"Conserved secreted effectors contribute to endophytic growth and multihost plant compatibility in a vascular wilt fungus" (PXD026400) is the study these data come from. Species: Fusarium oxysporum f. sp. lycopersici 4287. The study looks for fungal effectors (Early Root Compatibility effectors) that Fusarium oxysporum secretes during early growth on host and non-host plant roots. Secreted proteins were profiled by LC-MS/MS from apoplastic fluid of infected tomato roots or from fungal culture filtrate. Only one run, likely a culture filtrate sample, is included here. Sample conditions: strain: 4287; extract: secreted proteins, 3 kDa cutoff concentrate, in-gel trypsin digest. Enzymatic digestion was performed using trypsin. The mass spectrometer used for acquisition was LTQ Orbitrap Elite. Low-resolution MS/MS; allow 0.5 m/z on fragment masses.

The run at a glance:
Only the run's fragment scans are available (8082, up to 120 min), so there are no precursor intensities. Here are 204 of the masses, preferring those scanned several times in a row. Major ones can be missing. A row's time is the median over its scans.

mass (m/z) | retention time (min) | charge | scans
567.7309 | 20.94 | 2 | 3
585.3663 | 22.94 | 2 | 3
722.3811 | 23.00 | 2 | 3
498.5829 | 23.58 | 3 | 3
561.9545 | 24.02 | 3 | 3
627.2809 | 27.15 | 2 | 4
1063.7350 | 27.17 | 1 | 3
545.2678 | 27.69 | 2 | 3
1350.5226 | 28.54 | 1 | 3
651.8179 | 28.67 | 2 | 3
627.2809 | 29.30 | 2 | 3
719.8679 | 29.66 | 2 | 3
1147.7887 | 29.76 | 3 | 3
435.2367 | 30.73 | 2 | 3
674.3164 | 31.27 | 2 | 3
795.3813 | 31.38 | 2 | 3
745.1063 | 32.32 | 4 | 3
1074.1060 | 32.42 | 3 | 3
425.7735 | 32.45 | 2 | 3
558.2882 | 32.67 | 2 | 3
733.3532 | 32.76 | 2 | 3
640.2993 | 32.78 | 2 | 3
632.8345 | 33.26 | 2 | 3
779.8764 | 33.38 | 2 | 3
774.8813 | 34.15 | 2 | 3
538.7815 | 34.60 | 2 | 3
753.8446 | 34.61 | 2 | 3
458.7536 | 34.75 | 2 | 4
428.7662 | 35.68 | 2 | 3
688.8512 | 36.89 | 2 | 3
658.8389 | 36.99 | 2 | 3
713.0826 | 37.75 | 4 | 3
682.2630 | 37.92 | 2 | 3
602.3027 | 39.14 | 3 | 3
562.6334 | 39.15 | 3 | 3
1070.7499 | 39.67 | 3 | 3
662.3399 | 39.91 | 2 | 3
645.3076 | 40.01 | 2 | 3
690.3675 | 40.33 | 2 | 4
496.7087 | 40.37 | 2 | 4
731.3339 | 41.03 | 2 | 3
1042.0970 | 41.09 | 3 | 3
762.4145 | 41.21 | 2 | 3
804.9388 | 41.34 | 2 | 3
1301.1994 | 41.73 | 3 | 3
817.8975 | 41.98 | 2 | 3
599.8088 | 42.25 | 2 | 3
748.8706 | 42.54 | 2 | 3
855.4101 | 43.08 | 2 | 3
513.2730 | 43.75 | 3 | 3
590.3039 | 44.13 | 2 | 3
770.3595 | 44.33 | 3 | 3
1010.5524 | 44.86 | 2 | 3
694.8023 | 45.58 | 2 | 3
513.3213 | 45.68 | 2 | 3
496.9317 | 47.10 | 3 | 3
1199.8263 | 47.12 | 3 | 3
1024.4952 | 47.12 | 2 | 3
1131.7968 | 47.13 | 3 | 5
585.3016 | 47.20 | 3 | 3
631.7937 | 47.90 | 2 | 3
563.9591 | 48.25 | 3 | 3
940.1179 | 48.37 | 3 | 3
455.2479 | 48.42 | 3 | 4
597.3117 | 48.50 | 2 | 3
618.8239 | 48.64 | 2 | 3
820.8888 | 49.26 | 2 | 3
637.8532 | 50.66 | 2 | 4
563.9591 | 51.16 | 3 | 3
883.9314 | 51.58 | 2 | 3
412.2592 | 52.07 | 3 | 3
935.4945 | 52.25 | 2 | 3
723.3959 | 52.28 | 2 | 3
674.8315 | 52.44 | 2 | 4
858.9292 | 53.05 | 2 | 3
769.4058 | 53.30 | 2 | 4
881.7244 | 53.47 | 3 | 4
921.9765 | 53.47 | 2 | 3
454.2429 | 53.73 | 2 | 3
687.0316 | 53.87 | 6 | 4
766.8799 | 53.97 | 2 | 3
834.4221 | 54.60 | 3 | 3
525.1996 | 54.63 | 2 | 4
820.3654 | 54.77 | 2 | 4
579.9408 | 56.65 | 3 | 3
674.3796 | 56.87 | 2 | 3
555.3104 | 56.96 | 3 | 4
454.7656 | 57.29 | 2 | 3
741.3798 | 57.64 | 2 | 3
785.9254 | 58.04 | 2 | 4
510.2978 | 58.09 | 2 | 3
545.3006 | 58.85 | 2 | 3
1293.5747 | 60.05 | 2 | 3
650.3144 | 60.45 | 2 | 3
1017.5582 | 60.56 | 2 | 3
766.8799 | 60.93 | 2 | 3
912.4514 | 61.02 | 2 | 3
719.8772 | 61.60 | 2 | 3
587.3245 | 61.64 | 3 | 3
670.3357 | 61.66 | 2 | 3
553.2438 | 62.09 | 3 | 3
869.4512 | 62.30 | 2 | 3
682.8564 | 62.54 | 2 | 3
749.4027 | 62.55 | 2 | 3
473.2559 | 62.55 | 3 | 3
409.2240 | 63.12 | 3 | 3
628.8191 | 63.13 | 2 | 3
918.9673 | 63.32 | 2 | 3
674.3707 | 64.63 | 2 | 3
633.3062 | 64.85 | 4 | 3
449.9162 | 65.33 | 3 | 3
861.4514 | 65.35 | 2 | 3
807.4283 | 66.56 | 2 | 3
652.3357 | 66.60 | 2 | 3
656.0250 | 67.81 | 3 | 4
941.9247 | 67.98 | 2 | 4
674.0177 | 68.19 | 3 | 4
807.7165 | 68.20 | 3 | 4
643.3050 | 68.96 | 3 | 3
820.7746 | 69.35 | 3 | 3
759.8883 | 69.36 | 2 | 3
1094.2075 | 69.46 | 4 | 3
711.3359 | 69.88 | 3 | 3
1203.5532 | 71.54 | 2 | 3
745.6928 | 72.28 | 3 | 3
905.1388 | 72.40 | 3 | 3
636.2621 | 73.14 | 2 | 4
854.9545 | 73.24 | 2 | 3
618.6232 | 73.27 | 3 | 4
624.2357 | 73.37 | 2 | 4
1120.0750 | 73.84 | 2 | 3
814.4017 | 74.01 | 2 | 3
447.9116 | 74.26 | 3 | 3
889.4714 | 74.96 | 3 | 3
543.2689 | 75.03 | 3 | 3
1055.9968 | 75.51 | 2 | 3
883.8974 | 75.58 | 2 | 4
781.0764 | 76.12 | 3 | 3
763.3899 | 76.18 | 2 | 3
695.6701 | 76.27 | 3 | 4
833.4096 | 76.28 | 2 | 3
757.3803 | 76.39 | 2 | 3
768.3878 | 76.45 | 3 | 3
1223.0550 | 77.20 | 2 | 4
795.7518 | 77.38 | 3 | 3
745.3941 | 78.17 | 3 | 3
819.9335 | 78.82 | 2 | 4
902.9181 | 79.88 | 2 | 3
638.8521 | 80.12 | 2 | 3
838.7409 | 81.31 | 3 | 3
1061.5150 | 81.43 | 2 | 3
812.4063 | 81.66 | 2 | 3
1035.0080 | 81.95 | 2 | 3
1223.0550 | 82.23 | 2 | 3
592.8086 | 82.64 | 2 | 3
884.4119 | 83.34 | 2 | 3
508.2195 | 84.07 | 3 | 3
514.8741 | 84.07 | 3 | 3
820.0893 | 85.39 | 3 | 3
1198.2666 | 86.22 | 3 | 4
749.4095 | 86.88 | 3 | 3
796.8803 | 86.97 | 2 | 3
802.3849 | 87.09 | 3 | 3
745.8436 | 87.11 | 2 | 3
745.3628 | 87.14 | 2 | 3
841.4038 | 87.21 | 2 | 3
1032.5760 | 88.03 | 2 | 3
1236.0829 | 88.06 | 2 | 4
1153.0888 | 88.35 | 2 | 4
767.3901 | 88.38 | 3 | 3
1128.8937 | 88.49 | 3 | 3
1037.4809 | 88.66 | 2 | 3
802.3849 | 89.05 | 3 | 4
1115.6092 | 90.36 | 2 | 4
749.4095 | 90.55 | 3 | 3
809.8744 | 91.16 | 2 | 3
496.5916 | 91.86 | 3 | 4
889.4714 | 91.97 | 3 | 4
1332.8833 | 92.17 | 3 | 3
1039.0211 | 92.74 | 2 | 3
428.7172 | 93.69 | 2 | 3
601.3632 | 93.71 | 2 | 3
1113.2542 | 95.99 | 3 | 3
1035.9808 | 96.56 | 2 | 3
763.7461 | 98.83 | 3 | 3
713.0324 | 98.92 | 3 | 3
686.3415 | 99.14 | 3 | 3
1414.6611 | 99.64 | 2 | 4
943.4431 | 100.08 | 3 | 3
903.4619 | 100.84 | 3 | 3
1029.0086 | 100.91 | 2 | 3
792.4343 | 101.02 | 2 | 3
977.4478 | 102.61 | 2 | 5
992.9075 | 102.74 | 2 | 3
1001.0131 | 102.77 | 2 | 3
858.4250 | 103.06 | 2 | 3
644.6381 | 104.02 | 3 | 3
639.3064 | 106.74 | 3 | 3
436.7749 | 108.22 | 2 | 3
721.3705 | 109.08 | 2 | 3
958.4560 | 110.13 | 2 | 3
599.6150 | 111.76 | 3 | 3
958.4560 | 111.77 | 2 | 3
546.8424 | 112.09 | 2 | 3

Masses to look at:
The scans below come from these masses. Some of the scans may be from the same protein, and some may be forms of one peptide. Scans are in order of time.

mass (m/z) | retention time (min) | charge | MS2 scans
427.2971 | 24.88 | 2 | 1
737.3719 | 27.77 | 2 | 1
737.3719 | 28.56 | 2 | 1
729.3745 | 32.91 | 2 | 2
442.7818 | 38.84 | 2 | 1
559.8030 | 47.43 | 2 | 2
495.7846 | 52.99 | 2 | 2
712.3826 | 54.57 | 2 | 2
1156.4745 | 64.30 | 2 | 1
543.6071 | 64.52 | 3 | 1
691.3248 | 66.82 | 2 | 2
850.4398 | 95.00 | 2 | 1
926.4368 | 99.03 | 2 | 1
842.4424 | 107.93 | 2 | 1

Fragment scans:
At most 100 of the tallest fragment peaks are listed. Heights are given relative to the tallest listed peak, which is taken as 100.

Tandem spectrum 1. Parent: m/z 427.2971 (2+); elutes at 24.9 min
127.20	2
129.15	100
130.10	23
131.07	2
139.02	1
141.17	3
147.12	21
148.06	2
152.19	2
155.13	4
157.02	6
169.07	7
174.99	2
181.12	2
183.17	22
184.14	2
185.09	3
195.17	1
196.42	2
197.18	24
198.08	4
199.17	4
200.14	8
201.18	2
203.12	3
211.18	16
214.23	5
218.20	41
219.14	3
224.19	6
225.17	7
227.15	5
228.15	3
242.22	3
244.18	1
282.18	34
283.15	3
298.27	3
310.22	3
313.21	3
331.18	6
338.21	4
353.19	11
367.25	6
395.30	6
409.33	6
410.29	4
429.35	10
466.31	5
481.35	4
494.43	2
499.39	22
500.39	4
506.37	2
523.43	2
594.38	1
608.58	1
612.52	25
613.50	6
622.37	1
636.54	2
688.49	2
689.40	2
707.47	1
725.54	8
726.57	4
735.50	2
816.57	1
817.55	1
Fragment matches: y1 (147.12); y2 (218.20); y3 (331.18); y5 (499.39); y6 (612.52); y7 (725.54); b2 (242.22); b5 (523.43); b6 (636.54); y1-H2O (129.15); y2-H2O (200.14); y5-H2O (481.35); b2-H2O (224.19); b2-NH3 (225.17); b3-NH3 (338.21); b4-NH3 (409.33); a2 (214.23); y5 M+1 (500.39); y6 M+1 (613.50); y7 M+1 (726.57)
Assignment: KIIAPIAK
Match confidence: 99%
Lower-ranked matches: nothing close
Source protein: glucan endo-1,3-beta-D-glucosidase (FOXG_03014, A0A0J9UHW4)

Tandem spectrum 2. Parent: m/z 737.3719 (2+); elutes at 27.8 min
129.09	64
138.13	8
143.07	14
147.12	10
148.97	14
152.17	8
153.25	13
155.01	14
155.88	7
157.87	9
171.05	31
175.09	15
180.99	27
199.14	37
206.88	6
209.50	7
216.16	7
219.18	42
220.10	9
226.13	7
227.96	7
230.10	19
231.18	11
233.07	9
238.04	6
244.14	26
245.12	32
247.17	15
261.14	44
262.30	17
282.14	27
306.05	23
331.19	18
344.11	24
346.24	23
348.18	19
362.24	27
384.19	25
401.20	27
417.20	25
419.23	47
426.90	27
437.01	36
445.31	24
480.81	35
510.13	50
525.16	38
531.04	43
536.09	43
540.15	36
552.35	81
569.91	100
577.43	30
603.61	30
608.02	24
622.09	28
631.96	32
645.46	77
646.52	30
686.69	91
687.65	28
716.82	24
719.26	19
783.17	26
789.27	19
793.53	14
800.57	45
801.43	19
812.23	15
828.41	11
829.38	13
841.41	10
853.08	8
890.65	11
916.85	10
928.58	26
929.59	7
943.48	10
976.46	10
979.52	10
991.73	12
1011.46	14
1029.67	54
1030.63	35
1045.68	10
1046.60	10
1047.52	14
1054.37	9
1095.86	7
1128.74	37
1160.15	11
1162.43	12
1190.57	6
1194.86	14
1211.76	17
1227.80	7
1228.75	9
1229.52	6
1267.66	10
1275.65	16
Fragment matches: y1 (147.12); y2 (261.14); y3 (362.24); y4 (419.23); y7 (686.69); y8 (800.57); y9 (928.58); y10 (1029.67); y11 (1128.74); y12 (1275.65); b2 (199.14); b3 (346.24); b4 (445.31); y1-H2O (129.09); b8-NH3 (828.41); b11-NH3 (1095.86); a2 (171.05); a4 (417.20); y7 M+1 (687.65); y8 M+1 (801.43); y9 M+1 (929.59); y10 M+1 (1030.63)
Assignment: TPM[Oxidation]VTQNGPIGTNK
Match confidence: 99%
Lower-ranked matches: nothing close
Source protein: glucan endo-1,3-beta-D-glucosidase (FOXG_03014, A0A0J9UHW4)

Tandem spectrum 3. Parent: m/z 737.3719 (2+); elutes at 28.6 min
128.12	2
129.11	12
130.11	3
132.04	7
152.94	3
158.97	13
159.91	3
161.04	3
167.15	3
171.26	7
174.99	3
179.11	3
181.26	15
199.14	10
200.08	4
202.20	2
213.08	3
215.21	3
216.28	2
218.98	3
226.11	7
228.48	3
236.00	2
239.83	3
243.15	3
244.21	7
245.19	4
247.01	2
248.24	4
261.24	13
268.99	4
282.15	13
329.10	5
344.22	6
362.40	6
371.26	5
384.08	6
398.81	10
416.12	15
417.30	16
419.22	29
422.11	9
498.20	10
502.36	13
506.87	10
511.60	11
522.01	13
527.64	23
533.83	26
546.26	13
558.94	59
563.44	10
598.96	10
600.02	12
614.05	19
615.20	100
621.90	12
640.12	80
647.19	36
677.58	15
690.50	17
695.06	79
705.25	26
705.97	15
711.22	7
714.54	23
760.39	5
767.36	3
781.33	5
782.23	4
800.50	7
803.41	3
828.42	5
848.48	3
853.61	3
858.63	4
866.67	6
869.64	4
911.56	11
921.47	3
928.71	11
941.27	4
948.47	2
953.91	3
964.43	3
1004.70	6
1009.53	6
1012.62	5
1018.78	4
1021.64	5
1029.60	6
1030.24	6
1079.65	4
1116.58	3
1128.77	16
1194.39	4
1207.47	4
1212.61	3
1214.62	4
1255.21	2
The same precursor as scan 2. Recurring here: that scan's b2, y2, y3, y4, y8, y9, y10 and y11.
Fragment matches: y2 (261.24); y3 (362.40); y4 (419.22); y8 (800.50); y9 (928.71); y10 (1029.60); y11 (1128.77); b2 (199.14); b5 (546.26); y1-H2O (129.11); y2-H2O (243.15); y2-NH3 (244.21); y9-NH3 (911.56); y10-NH3 (1012.62); b2-H2O (181.26); b8-NH3 (828.42); a2 (171.26); a4 (417.30)
Assignment: TPM[Oxidation]VTQNGPIGTNK
Match confidence: 90%
Lower-ranked matches: nothing close
Source protein: glucan endo-1,3-beta-D-glucosidase (FOXG_03014, A0A0J9UHW4)

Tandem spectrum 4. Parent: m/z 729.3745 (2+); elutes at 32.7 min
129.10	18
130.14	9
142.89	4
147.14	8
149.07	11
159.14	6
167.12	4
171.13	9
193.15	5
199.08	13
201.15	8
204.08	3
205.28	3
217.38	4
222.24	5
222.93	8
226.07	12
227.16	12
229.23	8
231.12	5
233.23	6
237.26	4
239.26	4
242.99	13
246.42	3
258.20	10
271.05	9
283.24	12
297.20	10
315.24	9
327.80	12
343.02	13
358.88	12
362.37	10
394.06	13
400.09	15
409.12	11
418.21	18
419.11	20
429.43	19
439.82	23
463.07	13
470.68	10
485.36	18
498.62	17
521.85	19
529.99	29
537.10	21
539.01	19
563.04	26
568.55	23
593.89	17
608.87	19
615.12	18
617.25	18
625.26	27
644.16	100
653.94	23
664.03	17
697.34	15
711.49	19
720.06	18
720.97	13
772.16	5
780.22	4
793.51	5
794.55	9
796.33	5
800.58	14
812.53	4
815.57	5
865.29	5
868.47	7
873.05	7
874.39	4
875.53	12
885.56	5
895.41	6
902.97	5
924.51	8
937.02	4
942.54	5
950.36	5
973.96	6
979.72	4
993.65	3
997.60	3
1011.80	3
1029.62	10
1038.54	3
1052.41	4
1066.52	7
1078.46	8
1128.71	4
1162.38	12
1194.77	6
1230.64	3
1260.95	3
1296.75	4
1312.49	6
Against scan 2, this peptide measures about 15.99 Da lighter. The peaks in common include scan 2's b2, y1, y4, y8, y10 and y11.
Fragment matches: y1 (147.14); y4 (419.11); y8 (800.58); y10 (1029.62); y11 (1128.71); b2 (199.08); b5 (529.99); b7 (772.16); y1-H2O (129.10); y2-H2O (242.99); b11-H2O (1078.46); a2 (171.13)
Assignment: TPMVTQNGPIGTNK
Match confidence: 90%
Lower-ranked matches: nothing close
Source protein: glucan endo-1,3-beta-D-glucosidase (FOXG_03014, A0A0J9UHW4)

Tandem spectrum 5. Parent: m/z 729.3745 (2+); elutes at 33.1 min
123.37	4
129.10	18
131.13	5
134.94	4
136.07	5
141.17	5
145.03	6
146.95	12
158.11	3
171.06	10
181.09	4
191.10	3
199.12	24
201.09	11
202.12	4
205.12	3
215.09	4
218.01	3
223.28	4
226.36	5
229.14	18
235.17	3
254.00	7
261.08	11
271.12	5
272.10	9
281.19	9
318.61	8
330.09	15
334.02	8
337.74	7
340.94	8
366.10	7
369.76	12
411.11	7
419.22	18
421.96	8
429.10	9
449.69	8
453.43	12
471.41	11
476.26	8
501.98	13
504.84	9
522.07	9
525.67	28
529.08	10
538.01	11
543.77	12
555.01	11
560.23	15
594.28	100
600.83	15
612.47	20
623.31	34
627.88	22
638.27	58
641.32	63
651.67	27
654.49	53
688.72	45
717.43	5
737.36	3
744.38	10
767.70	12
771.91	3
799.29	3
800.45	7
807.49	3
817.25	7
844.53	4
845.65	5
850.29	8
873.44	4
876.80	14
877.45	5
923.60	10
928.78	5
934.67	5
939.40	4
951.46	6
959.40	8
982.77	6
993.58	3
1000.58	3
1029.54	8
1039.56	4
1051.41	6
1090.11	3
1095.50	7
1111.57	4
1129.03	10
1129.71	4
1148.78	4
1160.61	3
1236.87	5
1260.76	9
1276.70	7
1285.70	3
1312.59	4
Same precursor as scan 4 and at about the same time. The peaks in common include that scan's b2, y1, y4, y8 and y10.
Fragment matches: y1 (146.95); y2 (261.08); y4 (419.22); y8 (800.45); y10 (1029.54); b2 (199.12); b3 (330.09); b4 (429.10); b10 (1039.56); y1-H2O (129.10); y11-NH3 (1111.57); b2-H2O (181.09); b4-H2O (411.11); b6-NH3 (641.32); a2 (171.06)
Assignment: TPMVTQNGPIGTNK
Match confidence: 99%
Lower-ranked matches: nothing close
Source protein: glucan endo-1,3-beta-D-glucosidase (FOXG_03014, A0A0J9UHW4)

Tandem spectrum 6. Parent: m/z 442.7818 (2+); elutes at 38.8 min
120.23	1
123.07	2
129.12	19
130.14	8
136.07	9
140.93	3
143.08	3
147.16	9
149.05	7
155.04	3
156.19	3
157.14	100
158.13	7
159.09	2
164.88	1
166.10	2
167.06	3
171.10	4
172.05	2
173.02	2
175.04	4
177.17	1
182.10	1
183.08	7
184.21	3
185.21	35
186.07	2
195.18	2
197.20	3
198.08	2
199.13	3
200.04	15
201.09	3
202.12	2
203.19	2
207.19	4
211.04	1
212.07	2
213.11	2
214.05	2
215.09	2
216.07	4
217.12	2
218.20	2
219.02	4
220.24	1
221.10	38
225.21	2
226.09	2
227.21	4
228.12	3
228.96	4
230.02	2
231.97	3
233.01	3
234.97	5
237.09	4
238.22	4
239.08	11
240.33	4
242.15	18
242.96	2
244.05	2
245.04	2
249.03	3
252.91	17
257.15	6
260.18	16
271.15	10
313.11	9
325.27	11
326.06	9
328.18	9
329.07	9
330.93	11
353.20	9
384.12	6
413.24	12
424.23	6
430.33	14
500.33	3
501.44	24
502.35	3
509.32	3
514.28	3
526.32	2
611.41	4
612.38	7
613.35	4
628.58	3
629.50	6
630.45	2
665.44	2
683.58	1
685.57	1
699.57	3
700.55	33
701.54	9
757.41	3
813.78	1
Fragment matches: y1 (147.16); y2 (260.18); y4 (430.33); y5 (501.44); y6 (629.50); y7 (700.55); b2 (185.21); y1-H2O (129.12); y2-H2O (242.15); y4-NH3 (413.24); y6-NH3 (612.38); a2 (157.14); y5 M+1 (502.35); y6-NH3 M+1 (613.35); y6 M+1 (630.45); y7 M+1 (701.54)
Assignment: ALAQAGLLK
Match confidence: 95%
Lower-ranked matches: nothing close
Source protein: glucan endo-1,3-beta-D-glucosidase (FOXG_03014, A0A0J9UHW4)

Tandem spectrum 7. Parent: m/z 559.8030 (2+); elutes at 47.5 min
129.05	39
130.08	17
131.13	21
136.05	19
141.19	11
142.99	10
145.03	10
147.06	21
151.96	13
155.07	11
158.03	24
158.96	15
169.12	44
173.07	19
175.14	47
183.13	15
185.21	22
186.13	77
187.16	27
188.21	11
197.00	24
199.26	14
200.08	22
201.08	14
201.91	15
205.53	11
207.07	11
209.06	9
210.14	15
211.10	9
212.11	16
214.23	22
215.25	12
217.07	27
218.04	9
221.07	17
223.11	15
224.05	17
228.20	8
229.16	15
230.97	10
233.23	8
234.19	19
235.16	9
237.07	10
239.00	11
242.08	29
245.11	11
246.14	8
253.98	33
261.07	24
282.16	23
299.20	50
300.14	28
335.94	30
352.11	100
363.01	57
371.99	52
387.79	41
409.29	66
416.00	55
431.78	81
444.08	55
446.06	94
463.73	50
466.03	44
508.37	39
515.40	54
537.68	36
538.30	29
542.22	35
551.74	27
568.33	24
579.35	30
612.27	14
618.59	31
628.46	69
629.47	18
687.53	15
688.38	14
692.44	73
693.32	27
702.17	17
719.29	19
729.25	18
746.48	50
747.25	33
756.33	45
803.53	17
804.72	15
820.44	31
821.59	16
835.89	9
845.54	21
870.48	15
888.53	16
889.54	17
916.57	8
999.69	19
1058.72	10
Fragment matches: y1 (175.14); y4 (508.37); y5 (579.35); y6 (692.44); y7 (820.44); b2 (186.13); b3 (299.20); b2-NH3 (169.12); b3-NH3 (282.16); y3 or b4-H2O (409.29); y8-NH3 or a9 (916.57); y6 M+1 (693.32); y7 M+1 (821.59)
Assignment: ANLQLAVM[Oxidation]SR
Match confidence: 99%
Lower-ranked matches: nothing close
Source protein: glucan endo-1,3-beta-D-glucosidase (FOXG_03014, A0A0J9UHW4)

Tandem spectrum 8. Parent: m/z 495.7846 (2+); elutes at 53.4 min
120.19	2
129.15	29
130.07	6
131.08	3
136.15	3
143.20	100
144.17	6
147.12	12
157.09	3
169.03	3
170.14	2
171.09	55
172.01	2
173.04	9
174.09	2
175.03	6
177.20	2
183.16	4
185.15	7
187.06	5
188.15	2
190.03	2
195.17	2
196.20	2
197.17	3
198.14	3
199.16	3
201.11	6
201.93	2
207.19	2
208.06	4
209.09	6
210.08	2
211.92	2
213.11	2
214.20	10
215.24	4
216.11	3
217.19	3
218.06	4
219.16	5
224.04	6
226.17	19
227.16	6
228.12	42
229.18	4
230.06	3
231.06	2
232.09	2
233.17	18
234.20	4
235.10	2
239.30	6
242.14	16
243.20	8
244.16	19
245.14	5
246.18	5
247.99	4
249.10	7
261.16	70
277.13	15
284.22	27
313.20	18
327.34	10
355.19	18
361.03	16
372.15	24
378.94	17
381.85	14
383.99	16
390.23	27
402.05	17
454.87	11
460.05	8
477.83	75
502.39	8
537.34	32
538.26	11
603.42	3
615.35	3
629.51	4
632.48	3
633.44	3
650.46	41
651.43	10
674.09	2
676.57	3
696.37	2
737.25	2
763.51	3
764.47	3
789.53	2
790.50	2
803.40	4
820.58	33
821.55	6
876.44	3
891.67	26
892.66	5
Fragment matches: y1 (147.12); y2 (261.16); y3 (390.23); y4 (537.34); y5 (650.46); y6 (763.51); y7 (820.58); y8 (891.67); b2 (171.09); b3 (228.12); y1-H2O (129.15); y2-NH3 (244.16); y3-H2O (372.15); y5-H2O (632.48); y5-NH3 (633.44); a2 (143.20); F immonium (120.19); y4 M+1 (538.26); y5 M+1 (651.43); y7 M+1 (821.55); y8 M+1 (892.66)
Assignment: VAGILFENK
Match confidence: 99%
Lower-ranked matches: nothing close
Source protein: glucan endo-1,3-beta-D-glucosidase (FOXG_03014, A0A0J9UHW4)

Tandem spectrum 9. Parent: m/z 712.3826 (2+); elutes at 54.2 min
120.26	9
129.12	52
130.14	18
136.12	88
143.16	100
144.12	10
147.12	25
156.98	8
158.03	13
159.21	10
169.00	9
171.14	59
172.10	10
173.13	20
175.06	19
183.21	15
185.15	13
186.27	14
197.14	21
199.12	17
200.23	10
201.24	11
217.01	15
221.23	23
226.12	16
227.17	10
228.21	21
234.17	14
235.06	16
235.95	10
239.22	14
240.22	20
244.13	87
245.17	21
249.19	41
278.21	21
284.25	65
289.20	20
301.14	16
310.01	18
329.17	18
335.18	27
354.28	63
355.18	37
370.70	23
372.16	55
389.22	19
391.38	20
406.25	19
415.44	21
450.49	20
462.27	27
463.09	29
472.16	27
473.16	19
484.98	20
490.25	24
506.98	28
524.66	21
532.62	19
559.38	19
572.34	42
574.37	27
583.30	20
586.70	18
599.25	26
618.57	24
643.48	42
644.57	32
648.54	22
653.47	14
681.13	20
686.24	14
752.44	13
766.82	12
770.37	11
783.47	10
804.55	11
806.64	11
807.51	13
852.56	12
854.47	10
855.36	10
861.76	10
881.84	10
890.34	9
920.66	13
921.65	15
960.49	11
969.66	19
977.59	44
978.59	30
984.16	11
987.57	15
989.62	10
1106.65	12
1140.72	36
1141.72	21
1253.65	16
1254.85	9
Fragment matches: y1 (147.12); y2 (244.13); y3 (372.16); y5 (572.34); y6 (643.48); y7 (806.64); y8 (920.66); y9 (977.59); y10 (1140.72); y11 (1253.65); b2 (171.14); b3 (284.25); b8 (852.56); y1-H2O (129.12); y2-H2O (226.12); y3-H2O (354.28); a2 (143.16); Y immonium (136.12); y9 M+1 (978.59); y10 M+1 (1141.72); y11 M+1 (1254.85)
Assignment: GIIYGNYATVQPK
Match confidence: 99%
Lower-ranked matches: nothing close
Source protein: glucan endo-1,3-beta-D-glucosidase (FOXG_03014, A0A0J9UHW4)

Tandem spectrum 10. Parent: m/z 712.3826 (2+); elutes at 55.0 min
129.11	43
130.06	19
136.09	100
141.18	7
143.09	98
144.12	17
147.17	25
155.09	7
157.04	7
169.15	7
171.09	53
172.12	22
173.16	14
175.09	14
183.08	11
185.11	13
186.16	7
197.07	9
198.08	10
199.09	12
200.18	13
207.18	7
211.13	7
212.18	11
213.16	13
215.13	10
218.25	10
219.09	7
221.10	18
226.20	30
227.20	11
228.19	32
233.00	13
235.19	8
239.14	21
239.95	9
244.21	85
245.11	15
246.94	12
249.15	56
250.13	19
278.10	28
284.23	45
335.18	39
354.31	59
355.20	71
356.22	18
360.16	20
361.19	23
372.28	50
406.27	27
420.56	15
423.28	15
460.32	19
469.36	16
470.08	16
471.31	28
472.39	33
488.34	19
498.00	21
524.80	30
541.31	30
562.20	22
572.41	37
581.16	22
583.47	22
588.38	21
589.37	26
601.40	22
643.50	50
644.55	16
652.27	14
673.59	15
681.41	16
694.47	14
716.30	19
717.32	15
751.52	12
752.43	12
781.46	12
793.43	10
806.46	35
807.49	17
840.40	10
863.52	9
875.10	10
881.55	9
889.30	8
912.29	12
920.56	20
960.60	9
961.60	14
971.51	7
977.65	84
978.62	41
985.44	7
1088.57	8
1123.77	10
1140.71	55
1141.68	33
Same precursor as scan 9. Recurring here: scan 9's y2, y3, y5, y6, y7, y8, y9 and y10.
Fragment matches: y1 (147.17); y2 (244.21); y3 (372.28); y4 (471.31); y5 (572.41); y6 (643.50); y7 (806.46); y8 (920.56); y9 (977.65); y10 (1140.71); b2 (171.09); b3 (284.23); b7 (781.46); y1-H2O (129.11); y2-H2O (226.20); y3-H2O (354.31); a2 (143.09); Y immonium (136.09); y6 M+1 (644.55); y7 M+1 (807.49); y9 M+1 (978.62); y10 M+1 (1141.68)
Assignment: GIIYGNYATVQPK
Match confidence: 99%
Lower-ranked matches: nothing close
Source protein: glucan endo-1,3-beta-D-glucosidase (FOXG_03014, A0A0J9UHW4)

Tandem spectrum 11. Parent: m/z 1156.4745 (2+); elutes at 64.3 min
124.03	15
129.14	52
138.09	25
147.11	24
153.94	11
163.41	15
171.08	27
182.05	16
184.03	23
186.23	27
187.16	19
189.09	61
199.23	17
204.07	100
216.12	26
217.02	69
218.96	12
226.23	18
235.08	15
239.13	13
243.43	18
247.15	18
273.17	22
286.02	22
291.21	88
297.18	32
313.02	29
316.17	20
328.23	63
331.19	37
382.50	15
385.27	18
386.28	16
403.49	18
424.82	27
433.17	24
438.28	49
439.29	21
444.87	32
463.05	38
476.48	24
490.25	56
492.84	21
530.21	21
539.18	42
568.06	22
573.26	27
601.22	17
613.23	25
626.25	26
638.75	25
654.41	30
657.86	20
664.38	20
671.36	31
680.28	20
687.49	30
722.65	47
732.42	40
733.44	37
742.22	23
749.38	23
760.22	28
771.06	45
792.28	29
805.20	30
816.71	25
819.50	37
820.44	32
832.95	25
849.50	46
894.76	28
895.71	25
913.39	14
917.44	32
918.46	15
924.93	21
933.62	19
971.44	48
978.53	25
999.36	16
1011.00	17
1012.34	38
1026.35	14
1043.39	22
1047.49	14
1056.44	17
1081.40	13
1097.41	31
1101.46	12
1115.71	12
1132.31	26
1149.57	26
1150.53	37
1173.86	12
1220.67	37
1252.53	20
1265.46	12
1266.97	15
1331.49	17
Fragment matches: y1 (147.11); y2 (204.07); y3 (291.21); y4 (438.28); y5 (601.22); y6 (732.42); y7 (819.50); y10 (1149.57); y11 (1220.67); b2 (217.02); b3 (316.17); y1-H2O (129.14); y2-H2O (186.23); y3-H2O (273.17); b2-H2O (199.23); b4-H2O (385.27); b7-NH3 (760.22); a2 (189.09); a7 (749.38)
Assignment: SEVSQDMDAQANTDSMYFSGK at M+1
Match confidence: 80%
Lower-ranked matches: SEVSQ[Deamidated]DMDAQANTDSMYFSGK (confidence 10%); SEVSQDMDAQ[Deamidated]ANTDSMYFSGK (confidence 5%)
The 1 Da shift has two readings: isotope or deamidation.
Source protein: glucan endo-1,3-beta-D-glucosidase (FOXG_03014, A0A0J9UHW4)

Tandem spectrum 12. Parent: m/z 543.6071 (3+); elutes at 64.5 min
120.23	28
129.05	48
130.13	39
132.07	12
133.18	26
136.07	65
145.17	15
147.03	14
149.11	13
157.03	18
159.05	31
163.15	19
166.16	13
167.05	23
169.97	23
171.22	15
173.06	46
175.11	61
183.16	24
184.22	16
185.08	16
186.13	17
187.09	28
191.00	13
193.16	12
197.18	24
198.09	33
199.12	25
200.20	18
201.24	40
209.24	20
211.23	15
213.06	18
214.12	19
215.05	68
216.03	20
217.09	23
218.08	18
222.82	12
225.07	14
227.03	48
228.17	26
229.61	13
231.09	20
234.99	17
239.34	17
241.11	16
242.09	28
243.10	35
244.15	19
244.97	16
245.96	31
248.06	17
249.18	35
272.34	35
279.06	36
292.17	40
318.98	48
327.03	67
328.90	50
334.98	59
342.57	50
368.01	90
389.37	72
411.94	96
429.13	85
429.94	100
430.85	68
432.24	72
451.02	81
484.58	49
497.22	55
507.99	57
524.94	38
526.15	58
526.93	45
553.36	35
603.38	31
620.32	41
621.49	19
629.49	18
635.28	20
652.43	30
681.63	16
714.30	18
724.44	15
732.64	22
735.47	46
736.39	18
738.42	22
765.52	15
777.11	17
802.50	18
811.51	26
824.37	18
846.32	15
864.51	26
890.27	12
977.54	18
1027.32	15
Fragment matches: y1 (175.11); y5 (620.32); y6 (735.47); y6++ (368.01); y7 (864.51); y8 (977.54); b2 (292.17); b4 (553.36); b5 (652.43); b6 (765.52); b5-NH3 or b11++ (635.28); F immonium (120.23); Y immonium (136.07); W immonium (159.05); y5 M+1 (621.49); y6 M+1 (736.39)
Assignment: KYNFVLEDGTTWR
Match confidence: 90%
Lower-ranked matches: nothing close
Source protein: glucan endo-1,3-beta-D-glucosidase (FOXG_03014, A0A0J9UHW4)

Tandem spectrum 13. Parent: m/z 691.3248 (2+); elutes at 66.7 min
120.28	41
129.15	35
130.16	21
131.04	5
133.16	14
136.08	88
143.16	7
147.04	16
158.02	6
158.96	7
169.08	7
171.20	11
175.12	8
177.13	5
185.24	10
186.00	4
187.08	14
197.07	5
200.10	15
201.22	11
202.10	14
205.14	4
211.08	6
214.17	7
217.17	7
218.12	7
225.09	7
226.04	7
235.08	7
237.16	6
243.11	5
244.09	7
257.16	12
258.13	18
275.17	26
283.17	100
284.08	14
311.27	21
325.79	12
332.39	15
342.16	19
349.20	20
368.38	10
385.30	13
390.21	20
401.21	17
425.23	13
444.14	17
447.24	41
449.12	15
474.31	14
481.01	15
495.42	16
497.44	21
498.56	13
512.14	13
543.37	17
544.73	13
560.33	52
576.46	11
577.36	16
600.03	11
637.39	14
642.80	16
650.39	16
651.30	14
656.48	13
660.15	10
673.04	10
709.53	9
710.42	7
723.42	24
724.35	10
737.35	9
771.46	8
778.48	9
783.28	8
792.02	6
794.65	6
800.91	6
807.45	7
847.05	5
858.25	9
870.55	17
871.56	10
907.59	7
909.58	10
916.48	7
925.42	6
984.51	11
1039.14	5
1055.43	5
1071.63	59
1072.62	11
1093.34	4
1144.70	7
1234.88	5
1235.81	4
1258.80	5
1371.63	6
Fragment matches: y1 (147.04); y2 (275.17); y3 (390.21); y4 (447.24); y5 (560.33); y6 (723.42); y7 (870.55); y8 (984.51); y9 (1071.63); b2 (311.27); b4 (512.14); y1-H2O (129.15); y2-H2O (257.16); y2-NH3 (258.13); a2 (283.17); Y immonium (136.08); y6 M+1 (724.35); y7 M+1 (871.56); y9 M+1 (1072.62)
Assignment: FYSNFYLGDQK
Match confidence: 99%
Lower-ranked matches: nothing close
Source protein: glucan endo-1,3-beta-D-glucosidase (FOXG_03014, A0A0J9UHW4)

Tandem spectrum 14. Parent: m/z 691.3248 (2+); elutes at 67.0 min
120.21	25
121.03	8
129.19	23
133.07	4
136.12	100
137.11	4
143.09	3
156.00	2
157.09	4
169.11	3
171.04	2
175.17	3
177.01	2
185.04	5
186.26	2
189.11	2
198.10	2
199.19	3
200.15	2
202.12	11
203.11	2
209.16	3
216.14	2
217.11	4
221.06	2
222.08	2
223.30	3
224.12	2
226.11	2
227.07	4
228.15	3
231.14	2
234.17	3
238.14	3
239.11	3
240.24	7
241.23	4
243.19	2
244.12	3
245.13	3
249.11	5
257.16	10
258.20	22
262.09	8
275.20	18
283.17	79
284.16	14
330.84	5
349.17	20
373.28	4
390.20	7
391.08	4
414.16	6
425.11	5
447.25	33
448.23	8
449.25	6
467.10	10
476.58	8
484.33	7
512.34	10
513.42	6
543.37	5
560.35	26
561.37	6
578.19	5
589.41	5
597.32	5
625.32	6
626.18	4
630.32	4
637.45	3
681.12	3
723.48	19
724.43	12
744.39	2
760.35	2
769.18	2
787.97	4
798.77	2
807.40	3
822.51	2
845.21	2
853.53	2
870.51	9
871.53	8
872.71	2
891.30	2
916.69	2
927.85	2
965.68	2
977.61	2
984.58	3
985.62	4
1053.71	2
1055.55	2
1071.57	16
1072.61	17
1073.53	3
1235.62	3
The same precursor as scan 13 and at about the same time. The peaks in common include that scan's y2, y3, y4, y5, y6, y7, y8 and y9.
Fragment matches: y2 (275.20); y3 (390.20); y4 (447.25); y5 (560.35); y6 (723.48); y7 (870.51); y8 (984.58); y9 (1071.57); b4 (512.34); b6 (822.51); b10 (1235.62); y1-H2O (129.19); y2-H2O (257.16); y2-NH3 (258.20); y3-NH3 (373.28); y5-NH3 (543.37); y7-NH3 (853.53); a2 (283.17); Y immonium (136.12); y4 M+1 (448.23); y5 M+1 (561.37); y6 M+1 (724.43)
Assignment: FYSNFYLGDQK
Match confidence: 99%
Lower-ranked matches: nothing close
Source protein: glucan endo-1,3-beta-D-glucosidase (FOXG_03014, A0A0J9UHW4)

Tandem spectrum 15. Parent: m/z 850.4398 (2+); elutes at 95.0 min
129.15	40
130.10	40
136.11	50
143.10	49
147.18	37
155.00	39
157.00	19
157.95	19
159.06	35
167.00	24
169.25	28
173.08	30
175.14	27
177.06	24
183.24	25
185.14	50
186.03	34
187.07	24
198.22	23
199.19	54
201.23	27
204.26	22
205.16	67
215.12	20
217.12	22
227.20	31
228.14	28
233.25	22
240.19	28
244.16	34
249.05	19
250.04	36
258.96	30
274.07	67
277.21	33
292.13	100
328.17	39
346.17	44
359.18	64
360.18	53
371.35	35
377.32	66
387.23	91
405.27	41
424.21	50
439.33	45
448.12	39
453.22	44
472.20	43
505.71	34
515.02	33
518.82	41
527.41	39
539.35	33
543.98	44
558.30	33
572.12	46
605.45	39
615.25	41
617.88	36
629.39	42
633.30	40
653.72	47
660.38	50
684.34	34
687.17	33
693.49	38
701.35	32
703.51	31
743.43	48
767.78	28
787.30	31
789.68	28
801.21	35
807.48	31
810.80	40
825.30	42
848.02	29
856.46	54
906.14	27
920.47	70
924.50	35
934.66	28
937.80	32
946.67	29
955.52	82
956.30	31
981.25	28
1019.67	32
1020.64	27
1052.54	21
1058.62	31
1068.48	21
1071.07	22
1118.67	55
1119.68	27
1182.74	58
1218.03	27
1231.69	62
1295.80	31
Fragment matches: y1 (147.18); y6 (693.49); y7 (807.48); y8 (920.47); y9 (1019.67); y10 (1182.74); y11 (1295.80); b2 (205.16); b3 (292.13); b4 (405.27); y1-H2O (129.15); b4-H2O (387.23); a2 (177.06); Y immonium (136.11)
Assignment: FGSIIYVINNM[Oxidation]LGDK
Match confidence: 99%
Lower-ranked matches: nothing close
Source protein: glucan endo-1,3-beta-D-glucosidase (FOXG_03014, A0A0J9UHW4)

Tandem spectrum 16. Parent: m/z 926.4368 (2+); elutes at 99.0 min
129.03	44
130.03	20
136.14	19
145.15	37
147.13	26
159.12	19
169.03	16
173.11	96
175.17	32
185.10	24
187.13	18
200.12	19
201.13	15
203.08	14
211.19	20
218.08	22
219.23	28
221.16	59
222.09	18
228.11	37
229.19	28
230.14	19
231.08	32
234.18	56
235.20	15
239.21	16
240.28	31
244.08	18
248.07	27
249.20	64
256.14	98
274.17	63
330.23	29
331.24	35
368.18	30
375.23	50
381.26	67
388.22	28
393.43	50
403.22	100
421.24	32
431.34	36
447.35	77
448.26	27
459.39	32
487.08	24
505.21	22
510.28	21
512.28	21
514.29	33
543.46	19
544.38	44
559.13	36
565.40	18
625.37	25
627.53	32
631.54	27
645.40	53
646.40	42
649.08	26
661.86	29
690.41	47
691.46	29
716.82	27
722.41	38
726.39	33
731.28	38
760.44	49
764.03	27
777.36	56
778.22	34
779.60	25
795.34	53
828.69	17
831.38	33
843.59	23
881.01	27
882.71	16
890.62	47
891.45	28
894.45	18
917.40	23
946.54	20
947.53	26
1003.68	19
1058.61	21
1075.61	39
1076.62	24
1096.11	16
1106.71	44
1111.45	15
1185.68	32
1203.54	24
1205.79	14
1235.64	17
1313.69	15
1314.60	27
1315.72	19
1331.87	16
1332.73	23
Fragment matches: y1 (147.13); y2 (234.18); y3 (381.26); y4 (544.38); y5 (645.40); y6 (760.44); y7 (946.54); y8 (1075.61); y9 (1203.54); b2 (173.11); b3 (274.17); b4 (421.24); y10-NH3 (1314.60); b3-H2O (256.14); b4-H2O (403.22); a2 (145.15); Y immonium (136.14); W immonium (159.12); y8 M+1 (1076.62); y10-NH3 M+1 (1315.72)
Assignment: TATFVQQEWDTYFSK at M+1
Match confidence: 98%
Lower-ranked matches: nothing close
Source protein: glucan endo-1,3-beta-D-glucosidase (FOXG_03014, A0A0J9UHW4)

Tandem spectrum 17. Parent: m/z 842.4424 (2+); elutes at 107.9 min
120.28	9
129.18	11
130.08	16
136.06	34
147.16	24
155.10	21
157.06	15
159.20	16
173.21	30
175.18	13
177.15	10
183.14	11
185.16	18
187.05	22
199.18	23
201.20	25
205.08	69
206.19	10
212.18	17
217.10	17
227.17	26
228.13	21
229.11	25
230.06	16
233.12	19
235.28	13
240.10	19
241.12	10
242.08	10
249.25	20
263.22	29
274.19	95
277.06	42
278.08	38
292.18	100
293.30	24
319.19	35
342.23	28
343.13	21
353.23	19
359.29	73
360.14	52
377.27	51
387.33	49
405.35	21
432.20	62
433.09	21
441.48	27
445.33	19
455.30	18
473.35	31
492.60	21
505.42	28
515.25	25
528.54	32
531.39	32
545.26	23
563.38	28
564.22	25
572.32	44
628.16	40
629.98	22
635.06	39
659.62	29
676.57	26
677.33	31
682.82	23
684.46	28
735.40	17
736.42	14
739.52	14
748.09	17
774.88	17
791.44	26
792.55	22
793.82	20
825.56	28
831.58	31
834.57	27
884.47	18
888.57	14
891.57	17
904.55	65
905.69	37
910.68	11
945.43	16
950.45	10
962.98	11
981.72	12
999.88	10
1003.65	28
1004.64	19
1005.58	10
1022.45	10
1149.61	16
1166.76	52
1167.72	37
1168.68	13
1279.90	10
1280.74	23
Compared with scan 15, this peptide measures about 15.99 Da lighter. The peaks in common include scan 15's b2, b3, b4 and y1. Shifted by that mass: scan 15's y6 to 677.33, y7 to 791.44, y8 to 904.55, y9 to 1003.65, y10 to 1166.76.
Fragment matches: y1 (147.16); y3 (319.19); y4 (432.20); y5 (563.38); y6 (677.33); y7 (791.44); y8 (904.55); y9 (1003.65); y10 (1166.76); b2 (205.08); b3 (292.18); b4 (405.35); y1-NH3 (130.08); y5-H2O (545.26); y10-NH3 (1149.61); b2-H2O (187.05); b3-H2O (274.19); a2 (177.15); a4 (377.27); Y immonium (136.06); y4 M+1 (433.09); y8 M+1 (905.69); y9 M+1 (1004.64); y10 M+1 (1167.72)
Assignment: FGSIIYVINNMLGDK
Match confidence: 99%
Lower-ranked matches: nothing close
Source protein: glucan endo-1,3-beta-D-glucosidase (FOXG_03014, A0A0J9UHW4)

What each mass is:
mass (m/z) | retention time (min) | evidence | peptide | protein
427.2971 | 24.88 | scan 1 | KIIAPIAK | glucan endo-1,3-beta-D-glucosidase (A0A0J9UHW4)
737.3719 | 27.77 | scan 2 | TPM[Oxidation]VTQNGPIGTNK | glucan endo-1,3-beta-D-glucosidase (A0A0J9UHW4)
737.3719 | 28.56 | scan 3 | TPM[Oxidation]VTQNGPIGTNK | glucan endo-1,3-beta-D-glucosidase (A0A0J9UHW4)
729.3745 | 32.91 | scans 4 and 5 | TPMVTQNGPIGTNK | glucan endo-1,3-beta-D-glucosidase (A0A0J9UHW4)
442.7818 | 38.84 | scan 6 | ALAQAGLLK | glucan endo-1,3-beta-D-glucosidase (A0A0J9UHW4)
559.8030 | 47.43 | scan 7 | ANLQLAVM[Oxidation]SR | glucan endo-1,3-beta-D-glucosidase (A0A0J9UHW4)
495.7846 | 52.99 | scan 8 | VAGILFENK | glucan endo-1,3-beta-D-glucosidase (A0A0J9UHW4)
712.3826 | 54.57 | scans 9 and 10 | GIIYGNYATVQPK | glucan endo-1,3-beta-D-glucosidase (A0A0J9UHW4)
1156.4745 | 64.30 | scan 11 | SEVSQDMDAQANTDSMYFSGK at M+1 (uncertain) | glucan endo-1,3-beta-D-glucosidase (A0A0J9UHW4)
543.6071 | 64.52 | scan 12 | KYNFVLEDGTTWR | glucan endo-1,3-beta-D-glucosidase (A0A0J9UHW4)
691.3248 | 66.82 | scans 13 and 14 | FYSNFYLGDQK | glucan endo-1,3-beta-D-glucosidase (A0A0J9UHW4)
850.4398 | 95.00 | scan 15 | FGSIIYVINNM[Oxidation]LGDK | glucan endo-1,3-beta-D-glucosidase (A0A0J9UHW4)
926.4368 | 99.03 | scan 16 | TATFVQQEWDTYFSK at M+1 | glucan endo-1,3-beta-D-glucosidase (A0A0J9UHW4)
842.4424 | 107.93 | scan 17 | FGSIIYVINNMLGDK | glucan endo-1,3-beta-D-glucosidase (A0A0J9UHW4)

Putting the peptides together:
- Scans 1, 2, 3, 4, 5, 6, 7, 8, 9, 10, 11, 12, 13, 14, 15, 16 and 17: 11 peptides of glucan endo-1,3-beta-D-glucosidase (FOXG_03014, A0A0J9UHW4). These scans cover residues 172-196, 334-346, 502-530, 535-558, 709-718, 742-750, 781-795 and 807-819 of its 854 residues.